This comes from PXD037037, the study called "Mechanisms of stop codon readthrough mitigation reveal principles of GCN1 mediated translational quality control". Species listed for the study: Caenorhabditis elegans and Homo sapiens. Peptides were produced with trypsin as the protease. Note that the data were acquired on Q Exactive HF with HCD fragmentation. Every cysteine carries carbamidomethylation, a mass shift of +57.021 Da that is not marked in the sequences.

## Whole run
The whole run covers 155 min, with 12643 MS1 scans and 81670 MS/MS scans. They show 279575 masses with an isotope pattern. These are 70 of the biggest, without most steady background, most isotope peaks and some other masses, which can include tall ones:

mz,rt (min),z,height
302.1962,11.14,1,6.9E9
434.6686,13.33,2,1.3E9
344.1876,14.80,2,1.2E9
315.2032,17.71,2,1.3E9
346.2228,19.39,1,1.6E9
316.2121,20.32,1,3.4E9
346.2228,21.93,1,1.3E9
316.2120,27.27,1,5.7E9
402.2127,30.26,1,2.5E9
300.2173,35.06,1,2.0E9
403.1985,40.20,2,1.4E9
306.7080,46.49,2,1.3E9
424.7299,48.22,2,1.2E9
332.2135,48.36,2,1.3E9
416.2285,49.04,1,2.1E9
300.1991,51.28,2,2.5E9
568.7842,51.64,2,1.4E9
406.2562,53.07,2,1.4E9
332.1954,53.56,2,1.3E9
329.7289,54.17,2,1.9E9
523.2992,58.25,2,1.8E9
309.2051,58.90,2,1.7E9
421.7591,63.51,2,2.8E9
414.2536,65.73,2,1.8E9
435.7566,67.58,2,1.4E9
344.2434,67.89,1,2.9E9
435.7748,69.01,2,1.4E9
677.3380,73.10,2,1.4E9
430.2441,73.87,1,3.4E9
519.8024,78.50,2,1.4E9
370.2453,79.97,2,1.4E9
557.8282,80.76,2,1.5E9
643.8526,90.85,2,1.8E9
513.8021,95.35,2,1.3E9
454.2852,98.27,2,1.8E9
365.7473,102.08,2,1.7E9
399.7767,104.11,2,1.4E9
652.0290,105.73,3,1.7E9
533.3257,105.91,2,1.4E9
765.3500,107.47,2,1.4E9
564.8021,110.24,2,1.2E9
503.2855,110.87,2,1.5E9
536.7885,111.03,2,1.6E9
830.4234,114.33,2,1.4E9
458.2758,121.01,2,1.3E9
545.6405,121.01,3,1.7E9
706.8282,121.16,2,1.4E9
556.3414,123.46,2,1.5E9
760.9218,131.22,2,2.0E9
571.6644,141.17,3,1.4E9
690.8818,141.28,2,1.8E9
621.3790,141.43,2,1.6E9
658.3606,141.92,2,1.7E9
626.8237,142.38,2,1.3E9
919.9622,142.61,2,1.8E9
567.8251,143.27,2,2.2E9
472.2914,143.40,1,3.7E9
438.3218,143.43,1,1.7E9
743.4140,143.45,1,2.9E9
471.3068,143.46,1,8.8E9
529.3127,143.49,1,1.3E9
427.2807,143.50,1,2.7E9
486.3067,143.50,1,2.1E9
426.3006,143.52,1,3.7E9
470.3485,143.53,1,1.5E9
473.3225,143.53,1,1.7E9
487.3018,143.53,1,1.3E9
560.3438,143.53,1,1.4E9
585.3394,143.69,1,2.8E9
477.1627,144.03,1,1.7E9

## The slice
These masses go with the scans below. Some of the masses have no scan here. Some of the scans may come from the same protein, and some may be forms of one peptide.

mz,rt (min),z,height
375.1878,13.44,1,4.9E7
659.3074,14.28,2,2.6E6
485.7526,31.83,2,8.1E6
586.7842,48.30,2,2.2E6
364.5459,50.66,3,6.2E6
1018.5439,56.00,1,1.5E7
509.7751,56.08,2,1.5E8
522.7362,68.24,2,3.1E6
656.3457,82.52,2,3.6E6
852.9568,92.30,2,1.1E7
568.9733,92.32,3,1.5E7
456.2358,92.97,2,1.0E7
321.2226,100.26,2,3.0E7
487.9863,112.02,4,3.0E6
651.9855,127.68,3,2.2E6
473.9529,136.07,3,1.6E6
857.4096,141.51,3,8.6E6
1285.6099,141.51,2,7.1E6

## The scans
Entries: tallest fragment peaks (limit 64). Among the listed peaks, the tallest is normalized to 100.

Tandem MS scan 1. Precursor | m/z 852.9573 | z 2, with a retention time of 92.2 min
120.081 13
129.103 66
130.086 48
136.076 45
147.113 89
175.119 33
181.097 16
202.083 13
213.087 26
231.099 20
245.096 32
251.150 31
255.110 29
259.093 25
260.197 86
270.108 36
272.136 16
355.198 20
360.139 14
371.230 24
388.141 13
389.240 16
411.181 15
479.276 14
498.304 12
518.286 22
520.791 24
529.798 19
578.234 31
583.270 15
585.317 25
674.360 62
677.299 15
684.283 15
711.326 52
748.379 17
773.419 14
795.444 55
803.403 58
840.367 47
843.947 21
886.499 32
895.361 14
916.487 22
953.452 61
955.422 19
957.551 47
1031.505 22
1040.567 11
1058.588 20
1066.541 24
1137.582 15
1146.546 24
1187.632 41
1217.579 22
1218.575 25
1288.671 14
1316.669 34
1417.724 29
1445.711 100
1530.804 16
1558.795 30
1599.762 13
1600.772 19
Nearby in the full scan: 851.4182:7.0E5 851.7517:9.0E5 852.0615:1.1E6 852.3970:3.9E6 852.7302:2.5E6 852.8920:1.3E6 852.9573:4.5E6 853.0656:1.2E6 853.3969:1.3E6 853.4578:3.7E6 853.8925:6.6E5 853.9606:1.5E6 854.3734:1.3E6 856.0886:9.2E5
Fragment matches: 129.10 = y1-H2O, 130.09 = y1-NH3, 147.11 = y1, 213.09 = internal TE-H2O, 231.10 = internal TE, 255.11 = b2-NH3, 259.09 = internal EE, 260.20 = y2, 272.14 = b2, 360.14 = internal TEE, 371.23 = y3-H2O, 389.24 = y3, 479.28 = b9^2, 498.30 = b4, 518.29 = y4, 520.79 = b10-H2O^2, 529.80 = b10^2, 585.32 = b11-H2O^2, 748.38 = y6, 773.42 = b7, 795.44 = y14^2, 843.95 = prec-H2O^2, 886.50 = b8, 957.55 = b9, 1040.57 = b10-H2O, 1058.59 = b10, 1187.63 = b11, 1288.67 = a12, 1316.67 = b12, 1417.72 = a13, 1445.71 = b13, 1530.80 = a14, 1558.80 = b14
ID: DRIITSSLATEEELK [99%]

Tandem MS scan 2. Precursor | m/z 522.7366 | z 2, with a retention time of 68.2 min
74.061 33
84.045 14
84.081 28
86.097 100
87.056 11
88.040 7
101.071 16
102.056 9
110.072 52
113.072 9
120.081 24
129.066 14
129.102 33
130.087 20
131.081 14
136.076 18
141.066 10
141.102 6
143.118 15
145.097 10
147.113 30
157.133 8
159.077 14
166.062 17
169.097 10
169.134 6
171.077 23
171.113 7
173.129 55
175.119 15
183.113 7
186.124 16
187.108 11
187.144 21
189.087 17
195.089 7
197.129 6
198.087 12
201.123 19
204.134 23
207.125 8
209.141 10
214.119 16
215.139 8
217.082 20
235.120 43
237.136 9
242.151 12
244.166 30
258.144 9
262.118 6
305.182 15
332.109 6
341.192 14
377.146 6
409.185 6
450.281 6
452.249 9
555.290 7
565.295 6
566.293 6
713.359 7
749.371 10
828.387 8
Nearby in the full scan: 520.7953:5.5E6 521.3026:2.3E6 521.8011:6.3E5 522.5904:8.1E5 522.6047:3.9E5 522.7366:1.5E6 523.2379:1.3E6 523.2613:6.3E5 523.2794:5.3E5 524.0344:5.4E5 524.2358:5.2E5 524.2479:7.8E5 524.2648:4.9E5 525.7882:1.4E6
Fragment matches: 74.06 = a1, 84.08 = immonium K-NH3, 87.06 = immonium N, 88.04 = immonium D, 120.08 = immonium F, 129.10 = y1-H2O, 130.09 = y1-NH3, 147.11 = y1, 186.12 = y2-H2O, 187.11 = y2-NH3, 189.09 = a2, 204.13 = y2, 217.08 = b2, 305.18 = y3, 332.11 = b3, 377.15 = internal DFN, 409.19 = internal FNF, 452.25 = y4, 566.29 = y5, 713.36 = y6, 828.39 = y7
ID: TDDFNFTGK [99%]

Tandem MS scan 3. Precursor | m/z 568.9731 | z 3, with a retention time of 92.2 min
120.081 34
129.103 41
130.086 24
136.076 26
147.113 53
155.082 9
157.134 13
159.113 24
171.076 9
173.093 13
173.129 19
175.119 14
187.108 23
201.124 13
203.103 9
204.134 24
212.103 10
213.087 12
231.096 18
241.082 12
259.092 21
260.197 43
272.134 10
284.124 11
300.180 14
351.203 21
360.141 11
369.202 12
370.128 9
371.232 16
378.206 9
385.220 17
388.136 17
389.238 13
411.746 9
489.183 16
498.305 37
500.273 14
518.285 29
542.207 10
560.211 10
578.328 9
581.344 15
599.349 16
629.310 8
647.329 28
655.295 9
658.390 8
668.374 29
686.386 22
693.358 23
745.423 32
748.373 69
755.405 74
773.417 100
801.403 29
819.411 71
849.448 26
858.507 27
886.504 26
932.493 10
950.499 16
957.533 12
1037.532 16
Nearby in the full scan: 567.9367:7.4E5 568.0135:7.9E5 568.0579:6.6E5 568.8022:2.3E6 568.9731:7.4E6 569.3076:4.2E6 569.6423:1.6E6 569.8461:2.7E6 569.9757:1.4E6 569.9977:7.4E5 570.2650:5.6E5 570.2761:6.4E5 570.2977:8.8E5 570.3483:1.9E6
The same neutral mass as scan 1, at another charge and at about the same time. Shared peaks include scan 1's b7, b8, b9, y1, y2, y3, y4 and y6.
Fragment matches: 129.10 = y1-H2O, 130.09 = y1-NH3, 147.11 = y1, 155.08 = internal AT-H2O, 173.09 = internal AT, 173.13 = internal SL-CO, 201.12 = internal SL, 203.10 = internal TE-CO, 213.09 = internal TE-H2O, 231.10 = internal TE, 241.08 = internal EE-H2O, 259.09 = internal EE, 260.20 = y2, 272.13 = b2, 300.18 = b5^2, 360.14 = internal TEE, 370.13 = internal EEE-H2O, 371.23 = y3-H2O, 378.21 = b7-H2O^2, 385.22 = b3, 388.14 = internal EEE, 389.24 = y3, 489.18 = internal TEEE, 498.31 = b4, 500.27 = y4-H2O, 518.29 = y4, 581.34 = b5-H2O, 599.35 = b5, 629.31 = y5-H2O, 647.33 = y5, 658.39 = a6, 668.37 = b6-H2O, 686.39 = b6, 745.42 = a7, 748.37 = y6, 755.41 = b7-H2O, 773.42 = b7, 801.40 = y7-H2O, 819.41 = y7, 858.51 = a8, 886.50 = b8, 932.49 = y8, 957.53 = b9
ID: DRIITSSLATEEELK [99%]

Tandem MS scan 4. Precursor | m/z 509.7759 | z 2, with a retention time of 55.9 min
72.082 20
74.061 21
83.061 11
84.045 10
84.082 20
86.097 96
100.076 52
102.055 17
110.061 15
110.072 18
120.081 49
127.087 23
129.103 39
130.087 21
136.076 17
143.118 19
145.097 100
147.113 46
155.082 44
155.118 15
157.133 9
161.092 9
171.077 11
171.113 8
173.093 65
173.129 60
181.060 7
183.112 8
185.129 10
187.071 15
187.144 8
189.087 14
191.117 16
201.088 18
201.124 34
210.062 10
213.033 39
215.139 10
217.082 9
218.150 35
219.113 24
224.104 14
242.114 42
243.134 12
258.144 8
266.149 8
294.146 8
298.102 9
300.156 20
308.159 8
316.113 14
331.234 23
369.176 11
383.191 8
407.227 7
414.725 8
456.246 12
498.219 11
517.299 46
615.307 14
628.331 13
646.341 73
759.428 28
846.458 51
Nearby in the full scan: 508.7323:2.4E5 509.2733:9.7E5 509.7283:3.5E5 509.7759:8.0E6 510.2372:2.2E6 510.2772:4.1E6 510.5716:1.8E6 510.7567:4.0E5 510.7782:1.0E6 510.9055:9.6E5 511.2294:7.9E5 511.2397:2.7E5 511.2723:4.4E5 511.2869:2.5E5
Fragment matches: 74.06 = immonium T, 84.05 = immonium E-H2O, 84.08 = immonium K-NH3, 86.10 = immonium L/I, 102.06 = immonium E, 129.10 = y1-H2O, 130.09 = y1-NH3, 145.10 = a2, 147.11 = y1, 155.08 = b2-H2O, 157.13 = internal LA-CO, 161.09 = internal TS-CO, 171.08 = internal TS-H2O, 173.09 = b2, 185.13 = internal LA, 187.07 = internal EG, 189.09 = internal TS, 201.12 = y2-NH3, 215.14 = internal LE-CO, 218.15 = y2, 242.11 = b3-H2O, 243.13 = internal LE, 298.10 = internal EGE-H2O, 300.16 = internal LEG, 316.11 = internal EGE, 331.23 = y3, 414.73 = y8-H2O^2, 517.30 = y5, 628.33 = y6-H2O, 646.34 = y6, 759.43 = y7, 846.46 = y8
ID: ATSLEGELAK [99%]

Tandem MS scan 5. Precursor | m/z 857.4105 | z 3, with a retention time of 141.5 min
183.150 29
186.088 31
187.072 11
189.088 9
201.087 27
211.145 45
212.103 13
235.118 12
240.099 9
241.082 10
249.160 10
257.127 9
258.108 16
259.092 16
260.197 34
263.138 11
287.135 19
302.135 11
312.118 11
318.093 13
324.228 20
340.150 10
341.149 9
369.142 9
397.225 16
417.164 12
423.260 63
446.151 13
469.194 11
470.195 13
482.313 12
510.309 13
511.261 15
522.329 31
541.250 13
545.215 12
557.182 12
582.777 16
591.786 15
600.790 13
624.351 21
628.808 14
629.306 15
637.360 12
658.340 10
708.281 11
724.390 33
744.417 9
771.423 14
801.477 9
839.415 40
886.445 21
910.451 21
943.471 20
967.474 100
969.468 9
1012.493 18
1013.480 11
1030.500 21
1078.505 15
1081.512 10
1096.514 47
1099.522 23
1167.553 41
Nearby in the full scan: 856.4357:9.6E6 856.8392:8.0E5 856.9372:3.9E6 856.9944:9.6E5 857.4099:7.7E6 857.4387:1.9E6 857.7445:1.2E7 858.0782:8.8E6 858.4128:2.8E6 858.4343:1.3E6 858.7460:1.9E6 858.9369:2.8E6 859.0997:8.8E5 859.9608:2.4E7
Fragment matches: 183.15 = a2, 186.09 = internal GQ, 187.07 = internal EG, 189.09 = internal ST, 201.09 = internal AE, 211.15 = b2, 240.10 = internal AEG-H2O, 257.13 = internal GQA, 258.11 = internal AEG, 260.20 = y2, 263.14 = internal VY, 287.14 = internal TGQ, 302.14 = internal SDV, 318.09 = internal DSD, 324.23 = b3, 397.23 = internal PIW, 417.16 = internal DSDV, 423.26 = y3, 482.31 = a4, 510.31 = b4, 522.33 = y4, 624.35 = b5, 637.36 = y5, 658.34 = internal PIWNF, 724.39 = y6, 771.42 = b6, 839.42 = y7, 886.45 = b7, 910.45 = y8, 943.47 = b8, 967.47 = y9, 1012.49 = b9-H2O, 1013.48 = b9-NH3, 1030.50 = b9, 1078.51 = y10-H2O, 1096.51 = y10, 1099.52 = b10-H2O, 1167.55 = y11
ID: LPIWNFDGSSTGQAEGADSDVYLK [99%]

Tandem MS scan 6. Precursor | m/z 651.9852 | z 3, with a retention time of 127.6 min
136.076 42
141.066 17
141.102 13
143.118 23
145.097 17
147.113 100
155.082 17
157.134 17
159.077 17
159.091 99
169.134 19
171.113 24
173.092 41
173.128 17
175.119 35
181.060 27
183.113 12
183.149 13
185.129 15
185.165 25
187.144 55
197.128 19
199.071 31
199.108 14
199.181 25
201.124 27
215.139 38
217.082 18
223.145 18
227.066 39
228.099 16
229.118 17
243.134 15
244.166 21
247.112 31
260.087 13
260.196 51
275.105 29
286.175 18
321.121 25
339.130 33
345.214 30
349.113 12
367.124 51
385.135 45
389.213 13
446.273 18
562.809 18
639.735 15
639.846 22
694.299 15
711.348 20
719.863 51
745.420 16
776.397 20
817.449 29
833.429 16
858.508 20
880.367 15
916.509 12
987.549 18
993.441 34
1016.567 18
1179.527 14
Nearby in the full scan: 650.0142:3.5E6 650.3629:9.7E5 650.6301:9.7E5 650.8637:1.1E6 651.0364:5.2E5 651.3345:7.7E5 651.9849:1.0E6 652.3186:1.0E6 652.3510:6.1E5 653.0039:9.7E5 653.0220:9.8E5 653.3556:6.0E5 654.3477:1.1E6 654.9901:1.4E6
Fragment matches: 147.11 = y1, 159.09 = immonium W, 217.08 = a2, 227.07 = b2-H2O, 260.20 = y2, 385.14 = b4-H2O, 446.27 = y3, 562.81 = y9^2, 639.85 = y11^2, 711.35 = y12-NH3^2, 719.86 = y12^2, 745.42 = y6, 776.40 = y13^2, 858.51 = y7, 987.55 = y8
ID: EDGTLCGPHEIGELWIK [99%]

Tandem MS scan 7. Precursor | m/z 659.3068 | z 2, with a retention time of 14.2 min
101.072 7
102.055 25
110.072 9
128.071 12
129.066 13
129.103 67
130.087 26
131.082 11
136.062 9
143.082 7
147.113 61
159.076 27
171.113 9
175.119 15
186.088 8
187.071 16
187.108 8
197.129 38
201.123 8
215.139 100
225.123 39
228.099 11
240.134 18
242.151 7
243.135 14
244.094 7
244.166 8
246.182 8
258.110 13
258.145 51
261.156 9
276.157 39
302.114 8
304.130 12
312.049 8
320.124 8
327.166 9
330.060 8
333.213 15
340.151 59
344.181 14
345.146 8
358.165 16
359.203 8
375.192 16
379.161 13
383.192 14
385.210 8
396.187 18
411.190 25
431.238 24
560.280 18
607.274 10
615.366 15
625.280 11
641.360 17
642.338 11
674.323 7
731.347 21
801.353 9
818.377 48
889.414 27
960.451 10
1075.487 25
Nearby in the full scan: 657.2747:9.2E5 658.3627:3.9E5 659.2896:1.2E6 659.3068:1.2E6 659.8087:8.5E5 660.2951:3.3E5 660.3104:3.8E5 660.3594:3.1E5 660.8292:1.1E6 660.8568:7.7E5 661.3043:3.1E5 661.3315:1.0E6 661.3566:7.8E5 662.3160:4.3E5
Fragment matches: 101.07 = immonium Q, 102.06 = a1, 129.10 = y1-H2O, 130.09 = y1-NH3, 131.08 = internal AS-CO, 143.08 = internal AA, 147.11 = y1, 159.08 = internal AS, 186.09 = internal GQ, 187.07 = internal DA, 215.14 = a2, 225.12 = b2-H2O, 243.14 = b2, 258.11 = internal DAA, 261.16 = y2, 340.15 = b3-H2O, 358.17 = b3, 411.19 = b4-H2O, 560.28 = y5, 674.32 = y6, 731.35 = y7, 801.35 = y8-NH3, 818.38 = y8, 889.41 = y9, 960.45 = y10, 1075.49 = y11
ID: EIDAASGNGQNNK [99%]

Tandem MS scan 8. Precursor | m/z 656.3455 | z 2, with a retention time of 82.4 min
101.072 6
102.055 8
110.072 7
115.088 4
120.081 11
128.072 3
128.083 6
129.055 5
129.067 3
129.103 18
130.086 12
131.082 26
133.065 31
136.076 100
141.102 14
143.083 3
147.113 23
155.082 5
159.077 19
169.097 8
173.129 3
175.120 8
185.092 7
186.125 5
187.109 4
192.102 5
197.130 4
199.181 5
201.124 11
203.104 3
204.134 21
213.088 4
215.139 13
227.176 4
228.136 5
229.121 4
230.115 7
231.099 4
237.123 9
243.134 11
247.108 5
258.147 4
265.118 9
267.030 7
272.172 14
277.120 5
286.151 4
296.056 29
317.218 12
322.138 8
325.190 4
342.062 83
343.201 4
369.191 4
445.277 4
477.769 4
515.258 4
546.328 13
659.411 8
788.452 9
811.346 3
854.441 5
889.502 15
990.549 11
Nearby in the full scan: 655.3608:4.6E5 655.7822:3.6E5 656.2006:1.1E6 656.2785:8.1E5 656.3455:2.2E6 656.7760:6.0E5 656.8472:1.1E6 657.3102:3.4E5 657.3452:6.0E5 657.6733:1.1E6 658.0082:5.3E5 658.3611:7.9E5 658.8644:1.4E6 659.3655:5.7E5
Fragment matches: 101.07 = immonium Q, 102.06 = immonium E, 129.10 = y1-H2O, 130.09 = y1-NH3, 131.08 = a2, 136.08 = immonium Y, 147.11 = y1, 159.08 = b2, 186.13 = y2-H2O, 187.11 = y2-NH3, 204.13 = y2, 317.22 = y3, 322.14 = b3, 325.19 = internal ITQ-H2O, 343.20 = internal ITQ, 445.28 = y4, 546.33 = y5, 659.41 = y6, 788.45 = y7, 889.50 = y8, 990.55 = y9
ID: SAYTTEITQIGK [99%]

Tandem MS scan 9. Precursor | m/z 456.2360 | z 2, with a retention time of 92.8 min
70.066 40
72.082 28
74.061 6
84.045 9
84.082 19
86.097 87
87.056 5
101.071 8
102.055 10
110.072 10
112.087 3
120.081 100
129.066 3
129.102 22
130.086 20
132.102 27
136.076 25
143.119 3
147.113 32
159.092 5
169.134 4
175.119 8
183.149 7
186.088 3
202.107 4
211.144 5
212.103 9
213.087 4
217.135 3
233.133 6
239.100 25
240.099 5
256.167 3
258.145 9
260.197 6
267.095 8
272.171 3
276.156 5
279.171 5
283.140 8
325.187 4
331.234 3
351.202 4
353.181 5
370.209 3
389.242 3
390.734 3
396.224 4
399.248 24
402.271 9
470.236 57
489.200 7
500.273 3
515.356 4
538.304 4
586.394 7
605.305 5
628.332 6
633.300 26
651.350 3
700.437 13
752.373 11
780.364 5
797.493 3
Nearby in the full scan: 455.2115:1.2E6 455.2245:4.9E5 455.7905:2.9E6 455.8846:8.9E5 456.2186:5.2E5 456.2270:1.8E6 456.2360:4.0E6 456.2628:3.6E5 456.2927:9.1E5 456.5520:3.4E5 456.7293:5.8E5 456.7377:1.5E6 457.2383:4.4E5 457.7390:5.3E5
Fragment matches: 70.07 = immonium P, 74.06 = immonium T, 86.10 = immonium L/I, 112.09 = immonium R-NH3, 120.08 = immonium F, 132.10 = y1, 136.08 = immonium Y, 213.09 = internal PD, 279.17 = y2, 470.24 = b4, 605.31 = a5, 633.30 = b5, 752.37 = a6, 780.36 = b6
ID: RTPDYFL [40%]

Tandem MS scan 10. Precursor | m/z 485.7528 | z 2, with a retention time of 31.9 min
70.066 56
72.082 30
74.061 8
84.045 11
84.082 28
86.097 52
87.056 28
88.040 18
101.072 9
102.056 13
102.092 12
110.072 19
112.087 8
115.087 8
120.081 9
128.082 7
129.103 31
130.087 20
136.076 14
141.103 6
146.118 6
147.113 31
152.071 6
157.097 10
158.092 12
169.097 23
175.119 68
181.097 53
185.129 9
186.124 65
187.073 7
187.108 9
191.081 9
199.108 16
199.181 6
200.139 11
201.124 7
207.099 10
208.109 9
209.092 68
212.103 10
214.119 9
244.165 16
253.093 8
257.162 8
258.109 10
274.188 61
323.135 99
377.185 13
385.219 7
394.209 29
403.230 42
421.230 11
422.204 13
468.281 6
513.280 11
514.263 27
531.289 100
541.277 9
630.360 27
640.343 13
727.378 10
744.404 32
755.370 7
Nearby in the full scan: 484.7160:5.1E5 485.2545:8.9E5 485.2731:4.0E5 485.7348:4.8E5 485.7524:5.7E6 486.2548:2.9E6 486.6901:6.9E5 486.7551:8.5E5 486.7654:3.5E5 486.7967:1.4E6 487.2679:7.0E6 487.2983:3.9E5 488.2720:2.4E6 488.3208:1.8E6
Fragment matches: 70.07 = immonium P, 72.08 = immonium V, 84.05 = immonium E-H2O, 87.06 = immonium N, 101.07 = immonium Q, 102.06 = a1, 112.09 = immonium R-NH3, 158.09 = y1-NH3, 175.12 = y1, 186.12 = internal NV-CO, 199.11 = a2, 209.09 = b2-H2O, 212.10 = internal PN, 214.12 = internal NV, 257.16 = y2-NH3, 258.11 = internal QE, 274.19 = y2, 323.14 = b3-H2O, 385.22 = y3-H2O, 403.23 = y3, 421.23 = y7^2, 422.20 = b4-H2O, 513.28 = y4-H2O, 514.26 = y4-NH3, 531.29 = y4, 630.36 = y5, 727.38 = y6-NH3, 744.40 = y6
ID: EPNVQEVR [99%]

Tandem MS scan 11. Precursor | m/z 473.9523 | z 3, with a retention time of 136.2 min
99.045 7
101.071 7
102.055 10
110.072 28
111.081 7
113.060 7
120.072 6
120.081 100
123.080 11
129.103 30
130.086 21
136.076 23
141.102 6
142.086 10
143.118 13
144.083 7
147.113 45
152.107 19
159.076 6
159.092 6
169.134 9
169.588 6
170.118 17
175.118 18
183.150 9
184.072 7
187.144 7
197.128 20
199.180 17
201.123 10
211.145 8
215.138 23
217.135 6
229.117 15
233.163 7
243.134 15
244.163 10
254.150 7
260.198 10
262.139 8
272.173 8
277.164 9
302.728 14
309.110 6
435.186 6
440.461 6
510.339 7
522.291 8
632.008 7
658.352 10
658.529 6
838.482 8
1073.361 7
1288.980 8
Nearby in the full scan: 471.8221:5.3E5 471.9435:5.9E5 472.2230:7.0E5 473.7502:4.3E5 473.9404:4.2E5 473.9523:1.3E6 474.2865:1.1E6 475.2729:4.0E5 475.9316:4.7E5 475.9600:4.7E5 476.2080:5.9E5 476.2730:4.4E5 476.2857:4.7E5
Fragment matches: nothing assigned
ID: unassigned

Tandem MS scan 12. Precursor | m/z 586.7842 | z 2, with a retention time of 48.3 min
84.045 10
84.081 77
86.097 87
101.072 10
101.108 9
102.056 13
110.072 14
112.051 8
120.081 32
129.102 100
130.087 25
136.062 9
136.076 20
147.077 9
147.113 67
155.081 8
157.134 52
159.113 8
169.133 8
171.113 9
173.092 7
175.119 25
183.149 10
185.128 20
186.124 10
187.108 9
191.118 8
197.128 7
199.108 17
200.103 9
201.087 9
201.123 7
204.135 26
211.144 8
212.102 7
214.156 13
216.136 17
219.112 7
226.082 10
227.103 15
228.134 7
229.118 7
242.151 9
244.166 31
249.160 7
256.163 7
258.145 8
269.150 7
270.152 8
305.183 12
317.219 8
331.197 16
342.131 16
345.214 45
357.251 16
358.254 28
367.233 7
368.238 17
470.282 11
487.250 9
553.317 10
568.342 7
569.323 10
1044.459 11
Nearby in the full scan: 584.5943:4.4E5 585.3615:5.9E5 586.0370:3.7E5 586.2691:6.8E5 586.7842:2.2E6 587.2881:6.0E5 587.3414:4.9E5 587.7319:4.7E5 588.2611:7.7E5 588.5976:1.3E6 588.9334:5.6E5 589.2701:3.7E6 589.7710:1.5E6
Compared with scan 2, the neutral mass is about 128.10 Da heavier. Recurring here: scan 2's y1, y2 and y3.
Fragment matches: 84.08 = immonium K-NH3, 101.11 = a1, 120.08 = immonium F, 129.10 = y1-H2O, 130.09 = y1-NH3, 147.11 = y1, 186.12 = y2-H2O, 187.11 = y2-NH3, 204.14 = y2, 305.18 = y3, 1044.46 = y9
ID: KTDDFNFTGK [90%]

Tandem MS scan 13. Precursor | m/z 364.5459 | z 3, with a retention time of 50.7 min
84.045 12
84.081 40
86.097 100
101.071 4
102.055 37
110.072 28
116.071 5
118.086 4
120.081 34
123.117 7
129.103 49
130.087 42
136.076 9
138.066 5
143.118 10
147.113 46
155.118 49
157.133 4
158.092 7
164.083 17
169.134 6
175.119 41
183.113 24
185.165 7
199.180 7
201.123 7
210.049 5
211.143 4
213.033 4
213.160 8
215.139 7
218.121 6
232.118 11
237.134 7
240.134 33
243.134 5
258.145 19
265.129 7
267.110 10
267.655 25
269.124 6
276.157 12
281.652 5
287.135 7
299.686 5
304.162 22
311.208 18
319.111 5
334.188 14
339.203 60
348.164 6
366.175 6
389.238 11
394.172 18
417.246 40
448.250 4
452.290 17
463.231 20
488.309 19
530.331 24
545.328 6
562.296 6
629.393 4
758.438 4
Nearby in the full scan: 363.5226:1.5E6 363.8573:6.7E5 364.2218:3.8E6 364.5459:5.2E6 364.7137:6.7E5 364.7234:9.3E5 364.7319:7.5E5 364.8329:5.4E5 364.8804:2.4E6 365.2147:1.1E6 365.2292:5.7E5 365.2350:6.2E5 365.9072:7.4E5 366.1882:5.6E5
Fragment matches: 84.05 = immonium E-H2O, 86.10 = immonium L/I, 102.06 = immonium E, 110.07 = immonium H, 158.09 = y1-NH3, 169.13 = a2, 175.12 = y1, 232.12 = b4^2, 281.65 = b5^2, 287.14 = y2-NH3, 304.16 = y2, 334.19 = b3, 348.16 = internal VHE-H2O, 366.18 = internal VHE, 417.25 = y3, 448.25 = y7^2, 463.23 = b4, 530.33 = y4, 562.30 = b5, 629.39 = y5, 758.44 = y6
ID: PVHEVLLER [99%]

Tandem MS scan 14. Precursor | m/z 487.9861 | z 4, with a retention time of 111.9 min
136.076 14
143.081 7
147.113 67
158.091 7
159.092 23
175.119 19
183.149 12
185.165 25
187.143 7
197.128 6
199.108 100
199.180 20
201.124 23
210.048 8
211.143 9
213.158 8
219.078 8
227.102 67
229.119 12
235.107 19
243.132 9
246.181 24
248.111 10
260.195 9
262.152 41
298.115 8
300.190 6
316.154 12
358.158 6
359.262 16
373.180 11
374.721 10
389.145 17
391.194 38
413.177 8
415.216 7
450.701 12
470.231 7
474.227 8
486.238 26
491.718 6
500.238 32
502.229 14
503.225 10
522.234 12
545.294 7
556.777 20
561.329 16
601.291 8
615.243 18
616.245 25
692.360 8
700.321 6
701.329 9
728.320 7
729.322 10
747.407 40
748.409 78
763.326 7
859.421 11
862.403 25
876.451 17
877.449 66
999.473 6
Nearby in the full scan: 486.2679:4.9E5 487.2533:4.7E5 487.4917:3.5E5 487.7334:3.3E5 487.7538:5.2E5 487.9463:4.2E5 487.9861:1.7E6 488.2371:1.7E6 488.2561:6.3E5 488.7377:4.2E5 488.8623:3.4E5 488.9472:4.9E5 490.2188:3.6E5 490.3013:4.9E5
Fragment matches: 158.09 = y1-NH3, 175.12 = y1, 201.12 = b2, 262.15 = y2, 373.18 = y3-H2O, 391.19 = y3, 491.72 = b8-NH3^2, 500.24 = b8^2, 502.23 = internal TRED, 522.23 = y4, 556.78 = b9^2, 601.29 = b5, 862.40 = b7, 999.47 = b8
ID: VTREDFNHLISDMESR [99%]

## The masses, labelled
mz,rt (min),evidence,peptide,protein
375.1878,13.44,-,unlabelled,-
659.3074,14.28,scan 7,EIDAASGNGQNNK,adr-1
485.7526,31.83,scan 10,EPNVQEVR,let-92
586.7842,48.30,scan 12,KTDDFNFTGK,Hypoxia up-regulated protein 1 (Q22758)
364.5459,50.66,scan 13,PVHEVLLER,acs-7
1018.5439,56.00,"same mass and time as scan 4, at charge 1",ATSLEGELAK,col-181
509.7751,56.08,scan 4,ATSLEGELAK,col-181
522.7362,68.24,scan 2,TDDFNFTGK,Hypoxia up-regulated protein 1 (Q22758)
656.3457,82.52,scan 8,SAYTTEITQIGK,Retinoid-inducible serine carboxypeptidase (G5EDP0)
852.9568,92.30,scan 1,DRIITSSLATEEELK,pdha-1
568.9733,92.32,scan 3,DRIITSSLATEEELK,pdha-1
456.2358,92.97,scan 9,RTPDYFL (only a guess),"let-92 (or a close relative), if the peptide is right"
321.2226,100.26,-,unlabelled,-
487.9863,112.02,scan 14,VTREDFNHLISDMESR,Hypoxia up-regulated protein 1 (Q22758)
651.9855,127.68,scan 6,EDGTLCGPHEIGELWIK,acs-7
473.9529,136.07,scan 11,unlabelled,-
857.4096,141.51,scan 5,LPIWNFDGSSTGQAEGADSDVYLK,gln-3
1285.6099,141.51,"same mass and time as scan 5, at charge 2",LPIWNFDGSSTGQAEGADSDVYLK,gln-3

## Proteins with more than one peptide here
- Scans 2, 12 and 14: 3 peptides of Hypoxia up-regulated protein 1 (CELE_T24H7.2, Q22758). These scans cover residues 332-347 and 838-847 of its 925 residues.
- Scans 6 and 13: 2 peptides of Acyl-CoA synthetase 7 (acs-7, Q17577). These scans cover residues 14-22 and 370-386 of its 540 residues.